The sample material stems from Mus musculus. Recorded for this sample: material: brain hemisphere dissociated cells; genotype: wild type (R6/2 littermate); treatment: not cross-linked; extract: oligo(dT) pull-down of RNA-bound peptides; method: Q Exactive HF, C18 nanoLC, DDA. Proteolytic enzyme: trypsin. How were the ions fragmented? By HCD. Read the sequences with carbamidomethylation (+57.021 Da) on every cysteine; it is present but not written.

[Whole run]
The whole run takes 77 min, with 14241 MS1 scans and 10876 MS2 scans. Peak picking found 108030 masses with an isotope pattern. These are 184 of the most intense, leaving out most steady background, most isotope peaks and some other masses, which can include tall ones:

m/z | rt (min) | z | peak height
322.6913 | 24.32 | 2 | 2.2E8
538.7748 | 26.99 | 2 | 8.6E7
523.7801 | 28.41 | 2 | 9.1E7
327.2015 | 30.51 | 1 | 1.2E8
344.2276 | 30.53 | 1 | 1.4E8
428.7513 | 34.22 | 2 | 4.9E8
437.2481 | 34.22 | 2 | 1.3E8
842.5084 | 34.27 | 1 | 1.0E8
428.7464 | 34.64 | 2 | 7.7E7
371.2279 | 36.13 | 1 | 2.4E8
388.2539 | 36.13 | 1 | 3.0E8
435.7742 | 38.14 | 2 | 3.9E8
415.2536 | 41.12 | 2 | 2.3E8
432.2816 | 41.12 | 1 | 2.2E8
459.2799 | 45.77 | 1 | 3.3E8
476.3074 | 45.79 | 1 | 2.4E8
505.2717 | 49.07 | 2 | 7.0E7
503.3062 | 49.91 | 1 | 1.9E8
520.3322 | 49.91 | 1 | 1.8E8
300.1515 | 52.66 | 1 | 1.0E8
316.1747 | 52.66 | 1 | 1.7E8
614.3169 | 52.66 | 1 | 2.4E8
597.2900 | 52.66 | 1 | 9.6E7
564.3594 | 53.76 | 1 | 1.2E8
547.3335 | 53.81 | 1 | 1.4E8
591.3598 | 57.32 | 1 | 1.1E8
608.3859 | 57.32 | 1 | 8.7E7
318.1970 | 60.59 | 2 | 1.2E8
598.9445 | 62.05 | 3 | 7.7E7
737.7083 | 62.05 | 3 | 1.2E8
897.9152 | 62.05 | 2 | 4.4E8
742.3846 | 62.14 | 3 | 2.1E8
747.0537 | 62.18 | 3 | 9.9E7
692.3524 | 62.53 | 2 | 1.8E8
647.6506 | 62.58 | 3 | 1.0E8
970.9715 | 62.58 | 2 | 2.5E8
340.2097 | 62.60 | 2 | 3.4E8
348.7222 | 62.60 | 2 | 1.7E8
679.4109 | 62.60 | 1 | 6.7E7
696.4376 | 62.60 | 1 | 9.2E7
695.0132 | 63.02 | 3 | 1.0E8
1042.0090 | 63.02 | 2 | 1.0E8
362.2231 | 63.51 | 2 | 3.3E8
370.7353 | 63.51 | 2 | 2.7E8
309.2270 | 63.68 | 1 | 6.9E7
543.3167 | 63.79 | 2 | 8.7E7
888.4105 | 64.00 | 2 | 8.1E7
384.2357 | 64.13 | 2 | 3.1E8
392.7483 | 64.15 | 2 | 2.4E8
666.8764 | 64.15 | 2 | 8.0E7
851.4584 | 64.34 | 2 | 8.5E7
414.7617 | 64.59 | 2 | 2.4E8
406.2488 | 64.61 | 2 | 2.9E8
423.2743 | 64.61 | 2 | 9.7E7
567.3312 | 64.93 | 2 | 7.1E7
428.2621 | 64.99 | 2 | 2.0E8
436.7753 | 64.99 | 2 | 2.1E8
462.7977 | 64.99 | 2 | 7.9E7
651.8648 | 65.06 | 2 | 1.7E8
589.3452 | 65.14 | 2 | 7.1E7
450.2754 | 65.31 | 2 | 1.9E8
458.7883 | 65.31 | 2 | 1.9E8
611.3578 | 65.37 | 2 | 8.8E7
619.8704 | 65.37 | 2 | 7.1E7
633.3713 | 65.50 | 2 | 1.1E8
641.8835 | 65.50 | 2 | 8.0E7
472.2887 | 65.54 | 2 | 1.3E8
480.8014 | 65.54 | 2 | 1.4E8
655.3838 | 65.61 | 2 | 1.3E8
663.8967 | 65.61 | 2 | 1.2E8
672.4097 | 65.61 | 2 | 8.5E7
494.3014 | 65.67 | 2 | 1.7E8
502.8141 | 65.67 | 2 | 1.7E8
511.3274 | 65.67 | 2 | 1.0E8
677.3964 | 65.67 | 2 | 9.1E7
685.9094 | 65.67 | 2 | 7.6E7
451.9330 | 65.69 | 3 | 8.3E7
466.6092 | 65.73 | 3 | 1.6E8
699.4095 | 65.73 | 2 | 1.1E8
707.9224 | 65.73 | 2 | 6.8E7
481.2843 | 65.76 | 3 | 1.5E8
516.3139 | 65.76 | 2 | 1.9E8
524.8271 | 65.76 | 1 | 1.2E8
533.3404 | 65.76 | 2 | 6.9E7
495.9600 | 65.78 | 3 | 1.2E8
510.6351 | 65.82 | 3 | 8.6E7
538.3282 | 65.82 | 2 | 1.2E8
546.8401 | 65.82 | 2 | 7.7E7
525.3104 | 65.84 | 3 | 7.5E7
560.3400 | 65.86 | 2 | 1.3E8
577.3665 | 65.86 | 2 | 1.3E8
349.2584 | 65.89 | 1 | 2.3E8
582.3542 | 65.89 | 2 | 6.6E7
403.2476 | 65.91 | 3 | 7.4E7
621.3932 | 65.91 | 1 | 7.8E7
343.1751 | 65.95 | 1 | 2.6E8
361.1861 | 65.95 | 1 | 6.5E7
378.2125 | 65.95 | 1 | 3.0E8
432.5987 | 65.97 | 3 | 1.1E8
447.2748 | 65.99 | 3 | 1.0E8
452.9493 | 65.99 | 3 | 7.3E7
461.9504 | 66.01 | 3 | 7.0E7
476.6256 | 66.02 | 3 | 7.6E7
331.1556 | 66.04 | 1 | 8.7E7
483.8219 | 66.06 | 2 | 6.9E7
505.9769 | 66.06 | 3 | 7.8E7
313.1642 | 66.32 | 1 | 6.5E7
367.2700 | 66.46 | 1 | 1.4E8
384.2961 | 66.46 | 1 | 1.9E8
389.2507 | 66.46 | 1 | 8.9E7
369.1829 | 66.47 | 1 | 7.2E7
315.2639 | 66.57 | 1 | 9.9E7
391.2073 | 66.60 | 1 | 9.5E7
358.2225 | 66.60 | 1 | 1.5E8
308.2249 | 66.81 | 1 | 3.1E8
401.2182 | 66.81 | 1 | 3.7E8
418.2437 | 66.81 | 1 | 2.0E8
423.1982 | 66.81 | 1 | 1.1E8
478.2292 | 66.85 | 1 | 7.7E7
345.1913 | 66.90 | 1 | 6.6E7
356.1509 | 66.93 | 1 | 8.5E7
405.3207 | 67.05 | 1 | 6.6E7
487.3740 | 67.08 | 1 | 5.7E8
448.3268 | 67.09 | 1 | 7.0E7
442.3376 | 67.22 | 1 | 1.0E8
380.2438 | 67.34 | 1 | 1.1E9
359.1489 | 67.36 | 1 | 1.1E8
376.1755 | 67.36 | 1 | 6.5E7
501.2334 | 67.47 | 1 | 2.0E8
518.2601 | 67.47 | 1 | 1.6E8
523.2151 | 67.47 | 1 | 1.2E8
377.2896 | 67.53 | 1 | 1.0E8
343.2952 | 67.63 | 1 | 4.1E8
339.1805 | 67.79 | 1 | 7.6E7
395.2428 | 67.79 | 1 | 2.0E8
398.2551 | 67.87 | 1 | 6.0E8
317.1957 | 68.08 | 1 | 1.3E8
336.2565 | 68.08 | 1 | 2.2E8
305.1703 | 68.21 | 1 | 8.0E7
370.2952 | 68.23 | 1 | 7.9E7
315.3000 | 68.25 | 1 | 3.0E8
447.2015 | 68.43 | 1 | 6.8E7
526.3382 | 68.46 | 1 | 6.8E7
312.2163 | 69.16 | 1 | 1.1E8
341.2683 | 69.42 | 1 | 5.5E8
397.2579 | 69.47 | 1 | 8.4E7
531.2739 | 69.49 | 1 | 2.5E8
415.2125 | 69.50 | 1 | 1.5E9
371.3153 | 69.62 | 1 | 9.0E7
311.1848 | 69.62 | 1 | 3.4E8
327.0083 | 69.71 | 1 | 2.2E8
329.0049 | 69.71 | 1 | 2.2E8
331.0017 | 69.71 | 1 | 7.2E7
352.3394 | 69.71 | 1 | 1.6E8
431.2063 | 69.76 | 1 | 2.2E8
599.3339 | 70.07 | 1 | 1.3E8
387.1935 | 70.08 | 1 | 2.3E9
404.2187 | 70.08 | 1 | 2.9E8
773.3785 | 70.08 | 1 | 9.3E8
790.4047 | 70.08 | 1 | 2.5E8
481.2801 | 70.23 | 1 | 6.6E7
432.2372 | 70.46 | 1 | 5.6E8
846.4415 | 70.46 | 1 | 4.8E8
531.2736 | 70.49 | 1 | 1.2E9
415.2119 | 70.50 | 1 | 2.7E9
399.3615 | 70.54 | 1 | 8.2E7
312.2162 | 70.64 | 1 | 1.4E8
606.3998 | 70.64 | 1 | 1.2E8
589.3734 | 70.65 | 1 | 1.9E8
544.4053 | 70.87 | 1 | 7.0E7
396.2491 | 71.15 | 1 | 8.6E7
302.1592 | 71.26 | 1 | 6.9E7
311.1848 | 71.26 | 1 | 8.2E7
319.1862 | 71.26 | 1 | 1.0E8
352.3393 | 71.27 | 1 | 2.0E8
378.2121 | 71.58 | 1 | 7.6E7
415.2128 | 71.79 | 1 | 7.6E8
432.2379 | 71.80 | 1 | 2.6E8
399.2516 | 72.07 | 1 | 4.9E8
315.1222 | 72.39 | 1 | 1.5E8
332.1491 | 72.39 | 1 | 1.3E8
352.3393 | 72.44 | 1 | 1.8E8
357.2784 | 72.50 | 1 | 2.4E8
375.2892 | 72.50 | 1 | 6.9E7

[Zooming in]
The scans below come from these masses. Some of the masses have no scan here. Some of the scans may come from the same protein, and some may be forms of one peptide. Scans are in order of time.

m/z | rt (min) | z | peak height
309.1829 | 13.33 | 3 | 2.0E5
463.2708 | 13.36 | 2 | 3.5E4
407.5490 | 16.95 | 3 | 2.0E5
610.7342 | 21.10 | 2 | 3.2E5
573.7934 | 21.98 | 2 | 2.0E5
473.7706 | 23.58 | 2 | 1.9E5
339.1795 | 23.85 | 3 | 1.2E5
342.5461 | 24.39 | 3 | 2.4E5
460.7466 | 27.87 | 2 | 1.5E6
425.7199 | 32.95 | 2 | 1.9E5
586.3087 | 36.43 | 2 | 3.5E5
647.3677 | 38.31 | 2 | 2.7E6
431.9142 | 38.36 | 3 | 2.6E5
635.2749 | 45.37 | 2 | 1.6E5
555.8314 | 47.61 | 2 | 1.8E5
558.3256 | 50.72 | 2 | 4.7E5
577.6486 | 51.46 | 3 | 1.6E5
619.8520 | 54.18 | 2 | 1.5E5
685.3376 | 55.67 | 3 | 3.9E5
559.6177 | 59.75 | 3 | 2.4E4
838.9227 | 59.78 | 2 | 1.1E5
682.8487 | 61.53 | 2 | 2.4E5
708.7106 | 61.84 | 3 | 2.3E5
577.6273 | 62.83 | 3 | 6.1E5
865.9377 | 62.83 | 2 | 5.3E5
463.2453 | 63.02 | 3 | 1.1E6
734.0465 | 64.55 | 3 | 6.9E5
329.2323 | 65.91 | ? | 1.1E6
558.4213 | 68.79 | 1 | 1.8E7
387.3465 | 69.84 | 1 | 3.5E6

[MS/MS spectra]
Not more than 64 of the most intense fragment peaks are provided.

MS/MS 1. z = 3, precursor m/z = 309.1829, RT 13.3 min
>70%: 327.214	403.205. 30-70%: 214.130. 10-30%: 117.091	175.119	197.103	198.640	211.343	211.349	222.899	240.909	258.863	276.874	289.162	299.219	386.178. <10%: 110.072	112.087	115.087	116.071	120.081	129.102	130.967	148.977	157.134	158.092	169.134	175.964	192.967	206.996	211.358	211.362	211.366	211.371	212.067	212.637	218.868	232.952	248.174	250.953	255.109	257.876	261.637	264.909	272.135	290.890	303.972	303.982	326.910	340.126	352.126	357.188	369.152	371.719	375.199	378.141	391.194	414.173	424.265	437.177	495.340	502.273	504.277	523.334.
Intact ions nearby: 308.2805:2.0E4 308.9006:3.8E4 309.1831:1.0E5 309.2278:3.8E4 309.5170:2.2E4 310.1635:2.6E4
Labelled peaks: 175.12 = y1+ | 289.16 = y2+ | 403.21 = y3+ | 502.27 = y4+ | 214.13 = b2+ | 327.21 = b3+ | 424.27 = b4+ | 212.64 = b4++ | 523.33 = b5+ | 158.09 = y1-NH3+ | 272.14 = y2-NH3+ | 386.18 = y3-NH3+ | 197.10 = b2-NH3+ | 299.22 = a3+ | 495.34 = a5+ | 112.09 = Imm-R-NH3
Possible peptides:
1) GRIPVNNR, 99%

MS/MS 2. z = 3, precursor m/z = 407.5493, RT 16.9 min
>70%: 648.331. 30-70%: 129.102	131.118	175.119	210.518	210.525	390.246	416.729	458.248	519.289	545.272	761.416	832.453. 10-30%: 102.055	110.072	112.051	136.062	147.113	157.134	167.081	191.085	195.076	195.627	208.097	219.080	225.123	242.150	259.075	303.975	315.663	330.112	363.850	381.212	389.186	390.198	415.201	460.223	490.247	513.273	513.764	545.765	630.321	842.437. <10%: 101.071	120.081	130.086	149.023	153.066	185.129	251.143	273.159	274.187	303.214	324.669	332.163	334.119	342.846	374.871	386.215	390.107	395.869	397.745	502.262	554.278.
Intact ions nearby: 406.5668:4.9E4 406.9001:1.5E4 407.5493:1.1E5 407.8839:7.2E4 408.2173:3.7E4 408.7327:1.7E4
Labelled peaks: 175.12 = y1+ | 303.21 = y2+ | 390.25 = y3+ | 195.63 = y3++ | 519.29 = y4+ | 648.33 = y5+ | 324.67 = y5++ | 761.42 = y6+ | 381.21 = y6++ | 832.45 = y7+ | 416.73 = y7++ | 490.25 = y8++ | 554.28 = y9++ | 242.15 = b2+ | 389.19 = b3+ | 460.22 = b4+ | 502.26 = y4-NH3+ | 251.14 = y4-H2O++ | 630.32 = y5-H2O+ | 315.66 = y5-H2O++ | 458.25 = y8-CH4SO++ | 545.27 = y9-H2O++ | 545.77 = y9-NH3++ | 225.12 = b2-NH3+ | 386.22 = precursor-CH4SO+++ | 157.13 = internal AI-CO | 185.13 = internal AI | 191.09 = internal M[Oxidation]A-CO | 219.08 = internal M[Oxidation]A | 332.16 = internal M[Oxidation]AI | 101.07 = Imm-Q | 102.06 = Imm-E
Possible peptides:
1) LQM[Oxidation]AIEESKR, 99%

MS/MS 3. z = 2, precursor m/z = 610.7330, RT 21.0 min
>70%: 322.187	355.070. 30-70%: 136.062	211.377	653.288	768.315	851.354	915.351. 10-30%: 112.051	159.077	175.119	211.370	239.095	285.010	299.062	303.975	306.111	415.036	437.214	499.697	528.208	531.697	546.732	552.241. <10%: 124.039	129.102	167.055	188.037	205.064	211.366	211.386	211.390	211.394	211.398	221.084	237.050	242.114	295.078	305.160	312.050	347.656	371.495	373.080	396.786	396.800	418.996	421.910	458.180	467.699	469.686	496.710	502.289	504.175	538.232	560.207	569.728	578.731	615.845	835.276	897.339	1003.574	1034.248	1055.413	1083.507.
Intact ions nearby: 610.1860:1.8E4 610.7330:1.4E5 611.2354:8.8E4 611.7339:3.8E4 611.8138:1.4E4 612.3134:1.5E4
Labelled peaks: 175.12 = y1+ | 322.19 = y2+ | 437.21 = y3+ | 552.24 = y4+ | 653.29 = y5+ | 768.32 = y6+ | 915.35 = y7+ | 458.18 = y7++ | 531.70 = y8++ | 560.21 = y9++ | 159.08 = b2+ | 306.11 = b3+ | 305.16 = y2-NH3+ | 851.35 = y7-CH4SO+ | 897.34 = y7-H2O+ | 499.70 = y8-CH4SO++ | 1055.41 = y9-CH4SO+ | 528.21 = y9-CH4SO++ | 242.11 = b3-CH4SO+ | 504.18 = b5-CH4SO+ | 835.28 = b8-CH4SO+ | 578.73 = precursor-CH4SO++
Possible peptides:
1) TGM[Oxidation]M[Oxidation]DTDDFR, 99%

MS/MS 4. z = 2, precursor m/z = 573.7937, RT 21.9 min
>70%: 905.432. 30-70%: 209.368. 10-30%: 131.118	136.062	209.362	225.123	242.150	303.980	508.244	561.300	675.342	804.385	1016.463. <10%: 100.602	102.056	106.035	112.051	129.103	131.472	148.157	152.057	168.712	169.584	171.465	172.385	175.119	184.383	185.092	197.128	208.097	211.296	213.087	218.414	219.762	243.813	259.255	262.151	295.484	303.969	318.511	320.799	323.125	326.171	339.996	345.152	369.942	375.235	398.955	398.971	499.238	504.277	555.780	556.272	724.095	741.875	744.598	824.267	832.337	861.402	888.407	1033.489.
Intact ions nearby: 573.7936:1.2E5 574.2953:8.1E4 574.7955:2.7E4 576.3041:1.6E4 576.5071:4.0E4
Labelled peaks: 175.12 = y1+ | 262.15 = y2+ | 375.24 = y3+ | 504.28 = y4+ | 561.30 = y5+ | 675.34 = y6+ | 804.39 = y7+ | 905.43 = y8+ | 1033.49 = y9+ | 242.15 = b2+ | 888.41 = y8-NH3+ | 1016.46 = y9-NH3+ | 508.24 = y9-H2O++ | 225.12 = b2-NH3+ | 326.17 = b3-NH3+ | 102.06 = Imm-E
Possible peptides:
1) LQTENGELSR, 99%

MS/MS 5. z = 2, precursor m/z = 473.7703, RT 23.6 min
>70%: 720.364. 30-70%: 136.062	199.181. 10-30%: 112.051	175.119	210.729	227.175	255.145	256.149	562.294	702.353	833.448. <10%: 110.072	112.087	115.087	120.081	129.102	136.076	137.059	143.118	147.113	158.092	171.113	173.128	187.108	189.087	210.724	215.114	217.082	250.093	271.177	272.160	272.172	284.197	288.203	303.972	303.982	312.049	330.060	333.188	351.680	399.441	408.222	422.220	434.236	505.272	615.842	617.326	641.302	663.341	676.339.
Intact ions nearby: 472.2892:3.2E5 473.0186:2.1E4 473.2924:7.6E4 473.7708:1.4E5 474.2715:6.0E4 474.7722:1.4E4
Labelled peaks: 175.12 = y1+ | 333.19 = y3+ | 434.24 = y4+ | 505.27 = y5+ | 562.29 = y6+ | 663.34 = y7+ | 720.36 = y8+ | 833.45 = y9+ | 227.18 = b2+ | 284.20 = b3+ | 158.09 = y1-NH3+ | 215.11 = y2-NH3+ | 702.35 = y8-H2O+ | 351.68 = y8-H2O++ | 408.22 = y9-H2O++ | 199.18 = a2+ | 143.12 = internal LG-CO | 171.11 = internal LG | 272.16 = internal LGT | 112.09 = Imm-R-NH3
Possible peptides:
1) LLGTGATTGR, 99%

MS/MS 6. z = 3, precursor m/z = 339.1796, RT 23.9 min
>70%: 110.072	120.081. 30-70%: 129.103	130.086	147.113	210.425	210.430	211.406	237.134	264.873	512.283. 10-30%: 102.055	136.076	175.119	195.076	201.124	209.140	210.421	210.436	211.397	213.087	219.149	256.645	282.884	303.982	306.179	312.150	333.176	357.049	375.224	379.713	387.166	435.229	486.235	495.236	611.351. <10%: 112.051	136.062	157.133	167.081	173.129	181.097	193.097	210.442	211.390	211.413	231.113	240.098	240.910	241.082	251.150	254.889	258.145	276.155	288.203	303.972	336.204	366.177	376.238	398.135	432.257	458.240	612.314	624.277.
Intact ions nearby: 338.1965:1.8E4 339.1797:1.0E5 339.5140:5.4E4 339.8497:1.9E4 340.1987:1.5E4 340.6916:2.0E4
Labelled peaks: 147.11 = y1+ | 276.16 = y2+ | 375.22 = y3+ | 512.28 = y4+ | 256.65 = y4++ | 611.35 = y5+ | 306.18 = y5++ | 379.71 = y6++ | 129.10 = y1-H2O+ | 130.09 = y1-NH3+ | 258.15 = y2-H2O+ | 435.23 = y7-H2O++ | 240.10 = b2-H2O+ | 241.08 = b2-NH3+ | 387.17 = b3-H2O+ | 486.24 = b4-H2O+ | 624.28 = b5-NH3+ | 312.15 = b5-H2O++ | 333.18 = precursor-H2O+++ | 209.14 = internal VH-CO | 237.13 = internal VH | 336.20 = internal VHV | 366.18 = internal HVE | 102.06 = Imm-E | 110.07 = Imm-H | 120.08 = Imm-F
Possible peptides:
1) QEFVHVEK, 99%

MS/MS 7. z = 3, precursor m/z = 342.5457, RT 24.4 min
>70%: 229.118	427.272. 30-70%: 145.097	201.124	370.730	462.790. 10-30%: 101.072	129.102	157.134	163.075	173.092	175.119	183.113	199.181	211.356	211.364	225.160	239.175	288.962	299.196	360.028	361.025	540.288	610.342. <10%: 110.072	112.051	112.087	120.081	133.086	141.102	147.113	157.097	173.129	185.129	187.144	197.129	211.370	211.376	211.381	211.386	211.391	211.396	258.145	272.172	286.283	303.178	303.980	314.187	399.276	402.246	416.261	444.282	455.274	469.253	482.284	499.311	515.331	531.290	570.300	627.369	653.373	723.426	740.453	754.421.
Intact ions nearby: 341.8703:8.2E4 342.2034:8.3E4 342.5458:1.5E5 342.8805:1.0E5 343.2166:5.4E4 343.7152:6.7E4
Labelled peaks: 175.12 = y1+ | 272.17 = y2+ | 499.31 = y4+ | 627.37 = y5+ | 314.19 = y5++ | 740.45 = y6+ | 370.73 = y6++ | 427.27 = y7++ | 462.79 = y8++ | 173.09 = b2+ | 482.28 = y4-NH3+ | 610.34 = y5-NH3+ | 723.43 = y6-NH3+ | 145.10 = a2+ | 101.07 = Imm-Q | 112.09 = Imm-R-NH3
Possible peptides:
1) TALLQARPR, 99%
Likely interfering peptide: IGVTLAGHQK (3+), giving 147.11 = y1+ | 469.25 = y4+ | 540.29 = y5+ | 653.37 = y6+ | 754.42 = y7+

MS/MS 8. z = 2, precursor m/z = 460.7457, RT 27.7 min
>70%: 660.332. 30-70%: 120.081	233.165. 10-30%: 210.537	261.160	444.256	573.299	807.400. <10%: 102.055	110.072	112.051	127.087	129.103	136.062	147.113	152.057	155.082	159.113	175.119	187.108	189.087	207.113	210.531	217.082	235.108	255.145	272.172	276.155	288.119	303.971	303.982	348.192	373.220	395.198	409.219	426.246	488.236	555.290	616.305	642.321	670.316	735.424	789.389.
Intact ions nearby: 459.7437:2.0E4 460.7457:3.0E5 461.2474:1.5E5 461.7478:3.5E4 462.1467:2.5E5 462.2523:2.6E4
Labelled peaks: 175.12 = y1+ | 272.17 = y2+ | 373.22 = y3+ | 444.26 = y4+ | 573.30 = y5+ | 660.33 = y6+ | 807.40 = y7+ | 261.16 = b2+ | 348.19 = b3+ | 255.15 = y2-NH3+ | 426.25 = y4-H2O+ | 555.29 = y5-H2O+ | 642.32 = y6-H2O+ | 789.39 = y7-H2O+ | 395.20 = y7-H2O++ | 233.17 = a2+ | 189.09 = internal SE-CO | 207.11 = internal FS-CO | 217.08 = internal SE | 235.11 = internal FS | 288.12 = internal SEA | 102.06 = Imm-E | 120.08 = Imm-F
Possible peptides:
1) IFSEATPR, 99%

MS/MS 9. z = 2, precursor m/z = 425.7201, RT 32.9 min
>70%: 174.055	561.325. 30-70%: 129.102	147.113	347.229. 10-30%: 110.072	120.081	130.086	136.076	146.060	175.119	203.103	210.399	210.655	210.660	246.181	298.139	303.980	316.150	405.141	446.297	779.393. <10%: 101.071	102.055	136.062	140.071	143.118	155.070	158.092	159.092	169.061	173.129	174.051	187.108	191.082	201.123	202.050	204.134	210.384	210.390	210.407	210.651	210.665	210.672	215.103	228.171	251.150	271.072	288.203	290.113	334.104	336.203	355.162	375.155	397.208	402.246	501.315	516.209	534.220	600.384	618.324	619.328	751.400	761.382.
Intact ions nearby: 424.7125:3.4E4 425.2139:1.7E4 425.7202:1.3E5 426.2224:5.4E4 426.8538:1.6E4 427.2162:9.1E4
Labelled peaks: 147.11 = y1+ | 246.18 = y2+ | 347.23 = y3+ | 446.30 = y4+ | 561.33 = y5+ | 779.39 = y6+ | 290.11 = b2+ | 405.14 = b3+ | 129.10 = y1-H2O+ | 130.09 = y1-NH3+ | 228.17 = y2-H2O+ | 761.38 = y6-H2O+ | 298.14 = internal DVT-H2O | 316.15 = internal DVT | 534.22 = internal W[Dioxidation]DVT | 159.09 = Imm-W
Possible peptides:
1) AW[Dioxidation]DVTVK, 90%

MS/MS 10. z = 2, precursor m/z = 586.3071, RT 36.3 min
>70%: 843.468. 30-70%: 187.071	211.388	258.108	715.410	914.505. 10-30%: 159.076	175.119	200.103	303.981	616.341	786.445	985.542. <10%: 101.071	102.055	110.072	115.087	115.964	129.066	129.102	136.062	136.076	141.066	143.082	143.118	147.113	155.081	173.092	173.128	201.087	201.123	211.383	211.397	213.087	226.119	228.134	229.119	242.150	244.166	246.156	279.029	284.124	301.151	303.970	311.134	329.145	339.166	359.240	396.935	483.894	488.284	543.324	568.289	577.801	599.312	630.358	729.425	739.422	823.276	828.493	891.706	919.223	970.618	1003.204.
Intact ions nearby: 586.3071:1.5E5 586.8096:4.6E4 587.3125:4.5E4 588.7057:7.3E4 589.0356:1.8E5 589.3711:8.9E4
Labelled peaks: 175.12 = y1+ | 246.16 = y2+ | 359.24 = y3+ | 488.28 = y4+ | 616.34 = y5+ | 715.41 = y6+ | 786.45 = y7+ | 843.47 = y8+ | 914.51 = y9+ | 985.54 = y10+ | 187.07 = b2+ | 258.11 = b3+ | 329.15 = b4+ | 599.31 = y5-NH3+ | 311.13 = b4-H2O+ | 159.08 = a2+ | 301.15 = a4+ | 115.09 = internal AA-CO | 129.07 = internal AG | 143.08 = internal AA | 173.09 = internal EA-CO | 200.10 = internal AAG | 201.09 = internal EA | 228.13 = internal VQ | 101.07 = Imm-Q | 102.06 = Imm-E
Possible peptides:
1) GEAAGAVQELAR, 99%

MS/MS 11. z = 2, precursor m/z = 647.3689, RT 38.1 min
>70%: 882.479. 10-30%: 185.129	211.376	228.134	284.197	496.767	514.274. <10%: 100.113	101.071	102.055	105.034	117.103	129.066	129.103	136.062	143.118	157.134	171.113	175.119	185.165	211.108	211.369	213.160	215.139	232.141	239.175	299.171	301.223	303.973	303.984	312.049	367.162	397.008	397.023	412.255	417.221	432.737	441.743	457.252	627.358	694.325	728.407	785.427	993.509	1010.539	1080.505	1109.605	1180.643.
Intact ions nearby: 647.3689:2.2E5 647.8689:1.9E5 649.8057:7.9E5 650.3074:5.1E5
Labelled peaks: 175.12 = y1+ | 232.14 = y2+ | 457.25 = y4+ | 514.27 = y5+ | 627.36 = y6+ | 728.41 = y7+ | 785.43 = y8+ | 882.48 = y9+ | 441.74 = y9++ | 1010.54 = y10+ | 1109.61 = y11+ | 1180.64 = y12+ | 185.13 = b2+ | 284.20 = b3+ | 412.26 = b4+ | 432.74 = y9-H2O++ | 993.51 = y10-NH3+ | 496.77 = y10-H2O++ | 157.13 = a2+ | 143.12 = internal AV-CO | 171.11 = internal AV | 215.14 = internal TL | 228.13 = internal VQ | 299.17 = internal AVQ | 101.07 = Imm-Q
Possible peptides:
1) IAVQPGTLGPQGR, 99%

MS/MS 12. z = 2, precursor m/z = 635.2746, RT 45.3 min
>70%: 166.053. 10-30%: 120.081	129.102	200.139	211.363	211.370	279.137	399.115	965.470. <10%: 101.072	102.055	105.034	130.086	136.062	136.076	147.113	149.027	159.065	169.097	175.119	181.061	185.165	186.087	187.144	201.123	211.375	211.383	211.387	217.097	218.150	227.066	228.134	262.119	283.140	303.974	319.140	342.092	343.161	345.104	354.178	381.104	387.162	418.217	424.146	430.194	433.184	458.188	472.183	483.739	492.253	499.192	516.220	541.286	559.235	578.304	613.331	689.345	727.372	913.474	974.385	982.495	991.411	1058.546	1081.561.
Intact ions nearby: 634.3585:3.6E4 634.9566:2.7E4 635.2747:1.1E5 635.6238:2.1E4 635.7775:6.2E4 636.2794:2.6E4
Labelled peaks: none
Possible peptides: no confident match

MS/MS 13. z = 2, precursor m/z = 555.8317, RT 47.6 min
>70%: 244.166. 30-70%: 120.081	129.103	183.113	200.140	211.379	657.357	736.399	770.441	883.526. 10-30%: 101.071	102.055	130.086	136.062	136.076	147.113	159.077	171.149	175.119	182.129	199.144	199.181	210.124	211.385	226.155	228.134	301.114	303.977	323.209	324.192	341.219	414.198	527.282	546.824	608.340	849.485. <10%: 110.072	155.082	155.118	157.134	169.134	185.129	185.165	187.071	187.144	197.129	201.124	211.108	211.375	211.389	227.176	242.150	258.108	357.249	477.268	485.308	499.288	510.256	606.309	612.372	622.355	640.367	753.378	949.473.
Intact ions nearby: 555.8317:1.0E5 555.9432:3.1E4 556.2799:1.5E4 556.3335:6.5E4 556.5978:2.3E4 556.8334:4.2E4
Labelled peaks: 147.11 = y1+ | 244.17 = y2+ | 357.25 = y3+ | 485.31 = y4+ | 657.36 = y6+ | 770.44 = y7+ | 883.53 = y8+ | 228.13 = b2+ | 341.22 = b3+ | 129.10 = y1-H2O+ | 130.09 = y1-NH3+ | 226.16 = y2-H2O+ | 210.12 = b2-H2O+ | 211.11 = b2-NH3+ | 323.21 = b3-H2O+ | 324.19 = b3-NH3+ | 608.34 = b6-H2O+ | 736.40 = b7-H2O+ | 849.49 = b8-H2O+ | 101.07 = a1+ | 200.14 = a2+ | 546.82 = precursor-H2O++ | 199.18 = internal LL-CO | 227.18 = internal LL | 242.15 = internal QI | 301.11 = internal GDQ | 414.20 = internal LGDQ
Possible peptides:
1) QVLLGDQIPK, 99%

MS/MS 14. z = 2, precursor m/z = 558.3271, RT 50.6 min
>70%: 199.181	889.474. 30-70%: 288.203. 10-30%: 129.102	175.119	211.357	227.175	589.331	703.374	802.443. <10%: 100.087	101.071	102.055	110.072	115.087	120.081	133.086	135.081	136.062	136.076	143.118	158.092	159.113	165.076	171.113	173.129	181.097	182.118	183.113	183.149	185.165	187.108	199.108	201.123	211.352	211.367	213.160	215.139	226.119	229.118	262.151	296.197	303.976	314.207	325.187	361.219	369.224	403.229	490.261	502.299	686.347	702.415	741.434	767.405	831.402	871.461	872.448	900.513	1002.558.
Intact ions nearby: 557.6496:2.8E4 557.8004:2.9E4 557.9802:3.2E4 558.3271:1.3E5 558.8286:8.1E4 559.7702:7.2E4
Labelled peaks: 175.12 = y1+ | 288.20 = y2+ | 403.23 = y3+ | 502.30 = y4+ | 589.33 = y5+ | 703.37 = y6+ | 802.44 = y7+ | 889.47 = y8+ | 1002.56 = y9+ | 227.18 = b2+ | 314.21 = b3+ | 158.09 = y1-NH3+ | 686.35 = y6-NH3+ | 871.46 = y8-H2O+ | 872.45 = y8-NH3+ | 296.20 = b3-H2O+ | 199.18 = a2+ | 159.11 = internal SV-CO | 173.13 = internal IS-CO | 183.11 = internal IS-H2O | 187.11 = internal SV | 201.12 = internal IS | 229.12 = internal DL
Possible peptides:
1) IISVNSVDLR, 99%

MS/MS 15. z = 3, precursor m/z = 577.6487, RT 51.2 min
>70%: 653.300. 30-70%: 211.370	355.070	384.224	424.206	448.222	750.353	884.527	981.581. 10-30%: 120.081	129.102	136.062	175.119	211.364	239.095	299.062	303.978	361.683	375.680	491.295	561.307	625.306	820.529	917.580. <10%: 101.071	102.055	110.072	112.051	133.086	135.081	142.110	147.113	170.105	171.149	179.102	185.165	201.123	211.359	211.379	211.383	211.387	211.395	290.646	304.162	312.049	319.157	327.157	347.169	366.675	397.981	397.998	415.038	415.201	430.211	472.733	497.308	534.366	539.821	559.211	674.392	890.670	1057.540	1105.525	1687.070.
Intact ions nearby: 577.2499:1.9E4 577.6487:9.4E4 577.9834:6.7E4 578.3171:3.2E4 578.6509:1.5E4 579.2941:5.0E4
Labelled peaks: 147.11 = y1+ | 448.22 = y4+ | 561.31 = y5+ | 674.39 = y6+ | 884.53 = y8+ | 981.58 = y9+ | 491.30 = y9++ | 539.82 = y10++ | 653.30 = b7+ | 327.16 = b7++ | 750.35 = b8+ | 375.68 = b8++ | 424.21 = b9++ | 472.73 = b10++ | 1057.54 = b11+ | 129.10 = y1-H2O+ | 384.22 = y4-CH4SO+ | 430.21 = y4-H2O+ | 497.31 = y5-CH4SO+ | 820.53 = y8-CH4SO+ | 917.58 = y9-CH4SO+ | 366.68 = b8-H2O++ | 415.20 = b9-H2O++ | 625.31 = a7+ | 534.37 = internal PPLIL
Possible peptides:
1) GDRGPP[Oxidation]GPPPLILPGM[Oxidation]K, 40%
2) GDRGPP[Oxidation]GPPPLILP[Oxidation]GMK, 30%
Too few site-determining ions to place the modification firmly.

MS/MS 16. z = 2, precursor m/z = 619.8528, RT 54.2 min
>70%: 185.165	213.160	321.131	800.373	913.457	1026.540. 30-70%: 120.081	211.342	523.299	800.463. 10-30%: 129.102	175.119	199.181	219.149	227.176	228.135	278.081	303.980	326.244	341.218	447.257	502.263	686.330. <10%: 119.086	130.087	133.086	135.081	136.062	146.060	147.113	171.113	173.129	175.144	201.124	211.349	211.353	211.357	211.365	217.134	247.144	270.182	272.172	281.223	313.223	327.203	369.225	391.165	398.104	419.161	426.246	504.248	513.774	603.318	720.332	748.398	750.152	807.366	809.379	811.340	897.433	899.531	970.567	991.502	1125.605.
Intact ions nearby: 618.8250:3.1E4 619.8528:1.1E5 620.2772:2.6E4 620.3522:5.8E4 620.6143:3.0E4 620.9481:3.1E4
Labelled peaks: 175.12 = y1+ | 272.17 = y2+ | 369.23 = y3+ | 426.25 = y4+ | 523.30 = y5+ | 686.33 = y6+ | 800.37 = y7+ | 913.46 = y8+ | 1026.54 = y9+ | 513.77 = y9++ | 1125.61 = y10+ | 213.16 = b2+ | 326.24 = b3+ | 185.17 = a2+ | 199.18 = internal LL-CO | 227.18 = internal LL | 228.14 = internal LN | 278.08 = internal NM[Dioxidation] | 341.22 = internal LLN | 391.17 = internal LNM[Dioxidation] | 504.25 = internal LLNM[Dioxidation]
Possible peptides:
1) LVLLNM[Dioxidation]PGPPR, 90%

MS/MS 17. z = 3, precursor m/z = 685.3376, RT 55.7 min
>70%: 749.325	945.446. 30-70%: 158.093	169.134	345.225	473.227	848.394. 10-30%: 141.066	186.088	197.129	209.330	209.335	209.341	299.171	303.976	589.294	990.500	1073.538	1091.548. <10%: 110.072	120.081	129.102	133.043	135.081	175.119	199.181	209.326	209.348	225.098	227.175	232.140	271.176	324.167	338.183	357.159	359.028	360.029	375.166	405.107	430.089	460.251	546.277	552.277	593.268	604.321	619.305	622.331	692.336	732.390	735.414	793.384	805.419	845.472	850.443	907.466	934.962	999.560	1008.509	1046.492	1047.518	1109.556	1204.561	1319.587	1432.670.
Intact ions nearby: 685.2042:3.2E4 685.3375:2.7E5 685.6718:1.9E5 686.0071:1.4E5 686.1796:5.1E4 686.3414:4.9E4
Labelled peaks: 175.12 = y1+ | 232.14 = y2+ | 345.23 = y3+ | 460.25 = y4+ | 589.29 = y5+ | 749.33 = y6+ | 375.17 = y6++ | 848.39 = y7+ | 945.45 = y8+ | 473.23 = y8++ | 1046.49 = y9+ | 1204.56 = y11+ | 1319.59 = y12+ | 1432.67 = y13+ | 934.96 = y17++ | 186.09 = b2+ | 299.17 = b3+ | 622.33 = b6+ | 735.41 = b7+ | 850.44 = b8+ | 907.47 = b9+ | 1008.51 = b10+ | 1109.56 = b11+ | 604.32 = b6-H2O+ | 990.50 = b10-H2O+ | 1091.55 = b11-H2O+ | 546.28 = b11-H2O++ | 158.09 = a2+ | 271.18 = a3+ | 169.13 = internal PV-CO | 197.13 = internal PV | 225.10 = internal SH | 324.17 = internal VSH | 338.18 = internal SHL | 357.16 = internal PVC | 405.11 = internal CED | 110.07 = Imm-H | 133.04 = Imm-C(cam)
Possible peptides:
1) NALVSHLDGTTPVCEDIGR, 99%

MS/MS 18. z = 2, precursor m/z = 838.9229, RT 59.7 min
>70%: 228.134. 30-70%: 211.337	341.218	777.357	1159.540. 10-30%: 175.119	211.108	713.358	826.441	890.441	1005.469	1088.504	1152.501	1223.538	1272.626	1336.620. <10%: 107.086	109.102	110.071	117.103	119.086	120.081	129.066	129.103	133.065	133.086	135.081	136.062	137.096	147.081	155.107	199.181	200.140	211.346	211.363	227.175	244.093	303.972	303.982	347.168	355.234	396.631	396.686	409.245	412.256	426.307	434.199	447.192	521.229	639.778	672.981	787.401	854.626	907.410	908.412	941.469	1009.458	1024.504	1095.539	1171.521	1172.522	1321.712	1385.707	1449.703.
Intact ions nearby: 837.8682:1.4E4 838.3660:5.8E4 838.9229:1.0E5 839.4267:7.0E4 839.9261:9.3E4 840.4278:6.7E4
Labelled peaks: 175.12 = y1+ | 347.17 = y3+ | 434.20 = y4+ | 777.36 = y7+ | 890.44 = y8+ | 1005.47 = y9+ | 1152.50 = y10+ | 1223.54 = y11+ | 1336.62 = y12+ | 1449.70 = y13+ | 228.13 = b2+ | 341.22 = b3+ | 787.40 = b7+ | 713.36 = y7-CH4SO+ | 826.44 = y8-CH4SO+ | 941.47 = y9-CH4SO+ | 1088.50 = y10-CH4SO+ | 1159.54 = y11-CH4SO+ | 1272.63 = y12-CH4SO+ | 1385.71 = y13-CH4SO+ | 211.11 = b2-NH3+ | 200.14 = a2+ | 199.18 = internal LI-CO | 227.18 = internal LI | 355.23 = internal QLI | 447.19 = internal IAM[Oxidation]D
Possible peptides:
1) VQLIAM[Oxidation]DLPM[Oxidation]VSGDR, 99%

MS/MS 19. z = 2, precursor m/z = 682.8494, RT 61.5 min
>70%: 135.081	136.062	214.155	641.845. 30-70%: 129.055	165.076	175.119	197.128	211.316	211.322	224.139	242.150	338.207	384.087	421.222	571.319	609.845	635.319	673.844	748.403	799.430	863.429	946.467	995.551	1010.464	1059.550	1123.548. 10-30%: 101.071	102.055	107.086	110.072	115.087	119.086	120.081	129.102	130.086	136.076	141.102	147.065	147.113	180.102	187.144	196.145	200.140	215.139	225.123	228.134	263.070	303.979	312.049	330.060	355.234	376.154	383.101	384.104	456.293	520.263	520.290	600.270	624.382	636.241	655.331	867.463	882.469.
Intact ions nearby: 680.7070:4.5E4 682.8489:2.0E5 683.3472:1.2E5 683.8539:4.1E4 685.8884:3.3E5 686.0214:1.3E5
Labelled peaks: 175.12 = y1+ | 421.22 = y3+ | 520.29 = y4+ | 635.32 = y5+ | 748.40 = y6+ | 863.43 = y7+ | 1010.46 = y8+ | 1123.55 = y9+ | 242.15 = b2+ | 355.23 = b3+ | 456.29 = y4-CH4SO+ | 571.32 = y5-CH4SO+ | 799.43 = y7-CH4SO+ | 946.47 = y8-CH4SO+ | 1059.55 = y9-CH4SO+ | 224.14 = b2-H2O+ | 225.12 = b2-NH3+ | 338.21 = b3-NH3+ | 600.27 = b5-NH3+ | 101.07 = a1+ | 214.16 = a2+ | 673.84 = precursor-H2O++ | 376.15 = internal LM[Oxidation]D
Possible peptides:
1) QLLM[Oxidation]DLDVVM[Oxidation]R, 99%

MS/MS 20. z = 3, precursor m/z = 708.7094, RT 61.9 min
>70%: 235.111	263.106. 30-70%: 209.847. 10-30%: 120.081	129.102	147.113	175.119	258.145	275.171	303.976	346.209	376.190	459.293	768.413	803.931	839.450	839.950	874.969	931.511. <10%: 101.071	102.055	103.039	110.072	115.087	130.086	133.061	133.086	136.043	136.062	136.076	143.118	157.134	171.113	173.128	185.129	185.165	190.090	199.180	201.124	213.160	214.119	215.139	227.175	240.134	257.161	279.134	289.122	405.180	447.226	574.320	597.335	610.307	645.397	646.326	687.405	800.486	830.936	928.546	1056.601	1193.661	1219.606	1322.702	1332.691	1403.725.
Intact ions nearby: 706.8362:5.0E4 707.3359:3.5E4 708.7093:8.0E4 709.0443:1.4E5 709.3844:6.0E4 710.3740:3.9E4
Labelled peaks: 147.11 = y1+ | 275.17 = y2+ | 346.21 = y3+ | 459.29 = y4+ | 574.32 = y5+ | 687.41 = y6+ | 800.49 = y7+ | 928.55 = y8+ | 1056.60 = y9+ | 1193.66 = y10+ | 597.34 = y10++ | 1322.70 = y11+ | 768.41 = y14++ | 803.93 = y15++ | 839.45 = y16++ | 874.97 = y17++ | 931.51 = y18++ | 263.11 = b2+ | 376.19 = b3+ | 447.23 = b4+ | 646.33 = b7+ | 129.10 = y1-H2O+ | 130.09 = y1-NH3+ | 257.16 = y2-H2O+ | 258.15 = y2-NH3+ | 830.94 = y16-NH3++ | 136.04 = a1+ | 235.11 = a2+ | 157.13 = internal LA-CO | 185.13 = internal LA | 185.17 = internal VL-CO | 199.18 = internal LL-CO | 213.16 = internal VL | 214.12 = internal AAA | 227.18 = internal LL | 101.07 = Imm-Q | 102.06 = Imm-E | 110.07 = Imm-H | 839.95 = y16++ 13C
Possible peptides:
1) M[Dioxidation]VLAAAGGVEHQQLLDLAQK, 85%

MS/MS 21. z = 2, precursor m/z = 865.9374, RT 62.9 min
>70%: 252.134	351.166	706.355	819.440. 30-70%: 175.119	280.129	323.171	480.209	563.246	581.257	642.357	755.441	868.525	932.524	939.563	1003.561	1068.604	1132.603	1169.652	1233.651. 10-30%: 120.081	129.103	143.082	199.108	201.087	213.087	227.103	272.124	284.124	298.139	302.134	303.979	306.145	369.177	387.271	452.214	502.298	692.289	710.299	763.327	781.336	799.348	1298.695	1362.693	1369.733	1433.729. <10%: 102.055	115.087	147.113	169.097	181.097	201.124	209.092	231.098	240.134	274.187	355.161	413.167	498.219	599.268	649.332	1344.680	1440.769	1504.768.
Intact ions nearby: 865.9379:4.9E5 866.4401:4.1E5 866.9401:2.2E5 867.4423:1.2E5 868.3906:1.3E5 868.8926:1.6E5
Labelled peaks: 175.12 = y1+ | 274.19 = y2+ | 387.27 = y3+ | 502.30 = y4+ | 649.33 = y5+ | 706.36 = y6+ | 819.44 = y7+ | 932.52 = y8+ | 1003.56 = y9+ | 1132.60 = y10+ | 1233.65 = y11+ | 1362.69 = y12+ | 1433.73 = y13+ | 1504.77 = y14+ | 227.10 = b2+ | 298.14 = b3+ | 369.18 = b4+ | 498.22 = b5+ | 599.27 = b6+ | 799.35 = b8+ | 642.36 = y6-CH4SO+ | 755.44 = y7-CH4SO+ | 868.53 = y8-CH4SO+ | 939.56 = y9-CH4SO+ | 1068.60 = y10-CH4SO+ | 1169.65 = y11-CH4SO+ | 1298.70 = y12-CH4SO+ | 1344.68 = y12-H2O+ | 1369.73 = y13-CH4SO+ | 1440.77 = y14-CH4SO+ | 209.09 = b2-H2O+ | 280.13 = b3-H2O+ | 351.17 = b4-H2O+ | 480.21 = b5-H2O+ | 581.26 = b6-H2O+ | 710.30 = b7-H2O+ | 781.34 = b8-H2O+ | 102.06 = a1+ | 199.11 = a2+ | 115.09 = internal AA-CO | 143.08 = internal AA | 169.10 = internal PA | 201.09 = internal AE | 213.09 = internal ET-H2O | 231.10 = internal ET | 240.13 = internal PAA | 272.12 = internal AAE | 284.12 = internal AET-H2O | 302.13 = internal AET
Possible peptides:
1) EPAAETEALLGM[Oxidation]DLVR, 99%

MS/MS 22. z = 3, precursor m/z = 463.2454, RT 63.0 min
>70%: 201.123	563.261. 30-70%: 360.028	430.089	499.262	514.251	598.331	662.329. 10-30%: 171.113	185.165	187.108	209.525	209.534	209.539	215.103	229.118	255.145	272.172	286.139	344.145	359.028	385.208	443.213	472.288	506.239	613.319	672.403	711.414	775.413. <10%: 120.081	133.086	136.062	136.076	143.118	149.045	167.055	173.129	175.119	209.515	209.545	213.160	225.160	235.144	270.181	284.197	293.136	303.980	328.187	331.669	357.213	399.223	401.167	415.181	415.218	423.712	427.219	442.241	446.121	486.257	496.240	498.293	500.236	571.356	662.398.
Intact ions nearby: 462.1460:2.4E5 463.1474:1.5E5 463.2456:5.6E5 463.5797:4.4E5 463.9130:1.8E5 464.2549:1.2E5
Labelled peaks: 175.12 = y1+ | 272.17 = y2+ | 506.24 = y4+ | 563.26 = y5+ | 662.33 = y6+ | 331.67 = y6++ | 775.41 = y7+ | 229.12 = b2+ | 344.15 = b3+ | 443.21 = b4+ | 514.25 = b5+ | 613.32 = b6+ | 255.15 = y2-NH3+ | 442.24 = y4-CH4SO+ | 499.26 = y5-CH4SO+ | 598.33 = y6-CH4SO+ | 711.41 = y7-CH4SO+ | 496.24 = b5-H2O+ | 201.12 = a2+ | 415.22 = a4+ | 486.26 = a5+ | 143.12 = internal VA-CO | 171.11 = internal VA | 185.17 = internal VL-CO | 187.11 = internal DV-CO | 213.16 = internal VL | 215.10 = internal DV | 270.18 = internal VAV | 284.20 = internal AVL | 286.14 = internal DVA | 328.19 = internal LDV | 357.21 = internal LVGS | 385.21 = internal DVAV | 399.22 = internal LDVA
Possible peptides:
1) DLDVAVLVGSM[Oxidation]PR, 99%

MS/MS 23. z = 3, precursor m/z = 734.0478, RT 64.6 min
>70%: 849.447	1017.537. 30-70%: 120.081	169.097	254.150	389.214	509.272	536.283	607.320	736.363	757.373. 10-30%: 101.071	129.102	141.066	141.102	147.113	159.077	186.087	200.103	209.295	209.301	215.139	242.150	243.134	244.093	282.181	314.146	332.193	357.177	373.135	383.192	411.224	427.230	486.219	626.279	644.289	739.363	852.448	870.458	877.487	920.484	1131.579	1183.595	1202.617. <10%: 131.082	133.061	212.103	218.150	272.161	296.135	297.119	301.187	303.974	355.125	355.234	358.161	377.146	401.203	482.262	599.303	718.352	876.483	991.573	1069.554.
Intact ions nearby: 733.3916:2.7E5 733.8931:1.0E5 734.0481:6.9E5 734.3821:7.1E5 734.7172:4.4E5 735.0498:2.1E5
Labelled peaks: 147.11 = y1+ | 218.15 = y2+ | 332.19 = y3+ | 389.21 = y4+ | 536.28 = y5+ | 607.32 = y6+ | 736.36 = y7+ | 849.45 = y8+ | 920.48 = y9+ | 1017.54 = y10+ | 509.27 = y10++ | 1131.58 = y11+ | 1202.62 = y12+ | 159.08 = b2+ | 272.16 = b3+ | 401.20 = b4+ | 644.29 = b6+ | 757.37 = b7+ | 870.46 = b8+ | 1069.55 = b10+ | 1183.60 = b11+ | 129.10 = y1-H2O+ | 718.35 = y7-H2O+ | 141.07 = b2-H2O+ | 254.15 = b3-H2O+ | 383.19 = b4-H2O+ | 626.28 = b6-H2O+ | 739.36 = b7-H2O+ | 852.45 = b8-H2O+ | 131.08 = a2+ | 141.10 = internal PA-CO | 169.10 = internal PA | 186.09 = internal AN | 200.10 = internal QA | 212.10 = internal NP | 215.14 = internal TL | 242.15 = internal QI | 243.13 = internal LE | 244.09 = internal DQ | 282.18 = internal PAL | 314.15 = internal QAN | 355.13 = internal EDQ-H2O | 355.23 = internal QII | 357.18 = internal DQI | 358.16 = internal LED | 373.14 = internal EDQ | 411.22 = internal PALE | 427.23 = internal IQAN | 482.26 = internal PALEA | 486.22 = internal LEDQ | 101.07 = Imm-Q | 120.08 = Imm-F
Possible peptides:
1) GTLEDQIIQANPALEAFGNAK, 99%

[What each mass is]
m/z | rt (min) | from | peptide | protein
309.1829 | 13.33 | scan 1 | GRIPVNNR | Dld
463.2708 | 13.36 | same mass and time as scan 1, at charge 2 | GRIPVNNR | Dld
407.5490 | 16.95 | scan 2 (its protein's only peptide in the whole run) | LQM[Oxidation]AIEESKR | Epn1 (rests on one peptide)
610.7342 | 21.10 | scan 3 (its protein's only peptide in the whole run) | TGM[Oxidation]M[Oxidation]DTDDFR | Actn1 (rests on one peptide)
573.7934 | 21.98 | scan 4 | LQTENGELSR | Myh7
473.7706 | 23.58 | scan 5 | LLGTGATTGR | Shank3
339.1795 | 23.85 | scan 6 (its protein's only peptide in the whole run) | QEFVHVEK | Adap1 (rests on one peptide)
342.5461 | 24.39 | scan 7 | TALLQARPR | Sfxn5
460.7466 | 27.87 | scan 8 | IFSEATPR | Sirt2
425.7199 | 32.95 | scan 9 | AW[Dioxidation]DVTVK | Pygm
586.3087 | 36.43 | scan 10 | GEAAGAVQELAR | Pcsk1n
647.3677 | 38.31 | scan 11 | IAVQPGTLGPQGR | Col4a2
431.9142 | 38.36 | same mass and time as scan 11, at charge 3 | IAVQPGTLGPQGR | Col4a2
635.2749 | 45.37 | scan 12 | unlabelled | -
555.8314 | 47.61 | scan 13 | QVLLGDQIPK | Psmb6
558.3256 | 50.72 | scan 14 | IISVNSVDLR | Dlg1
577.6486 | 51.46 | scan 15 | GDRGPP[Oxidation]GPPPLILPGM[Oxidation]K (only a guess) | Col4a2, if the peptide is right
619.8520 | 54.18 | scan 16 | LVLLNM[Dioxidation]PGPPR | Slc12a5 (or a close relative)
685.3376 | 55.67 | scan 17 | NALVSHLDGTTPVCEDIGR | Uqcrc1
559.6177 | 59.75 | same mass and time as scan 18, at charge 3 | VQLIAM[Oxidation]DLPM[Oxidation]VSGDR | Scn2a (or a close relative)
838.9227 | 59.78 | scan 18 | VQLIAM[Oxidation]DLPM[Oxidation]VSGDR | Scn2a (or a close relative)
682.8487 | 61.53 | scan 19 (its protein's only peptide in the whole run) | QLLM[Oxidation]DLDVVM[Oxidation]R | Map2k4 (rests on one peptide)
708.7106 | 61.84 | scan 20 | M[Dioxidation]VLAAAGGVEHQQLLDLAQK | Uqcrc1
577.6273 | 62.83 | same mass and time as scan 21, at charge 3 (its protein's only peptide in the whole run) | EPAAETEALLGM[Oxidation]DLVR | Scrn1 (rests on one peptide)
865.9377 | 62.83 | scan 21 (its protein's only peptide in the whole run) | EPAAETEALLGM[Oxidation]DLVR | Scrn1 (rests on one peptide)
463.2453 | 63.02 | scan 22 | DLDVAVLVGSM[Oxidation]PR | Mdh1
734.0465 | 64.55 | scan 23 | GTLEDQIIQANPALEAFGNAK | Myh7 (or a close relative)
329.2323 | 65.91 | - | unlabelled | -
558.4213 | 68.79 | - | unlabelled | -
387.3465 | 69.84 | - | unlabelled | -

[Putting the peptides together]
- Scans 4 and 23: 2 peptides of Myosin-7 (Myh7, Q91Z83). These scans cover residues 214-234 and 1280-1289 of its 1935 residues. 1 of the peptides could also come from a close relative.
- Scans 17 and 20: 2 peptides of Cytochrome b-c1 complex subunit 1, mitochondrial (Uqcrc1, Q9CZ13). These scans cover residues 229-248 and 397-415 of its 480 residues.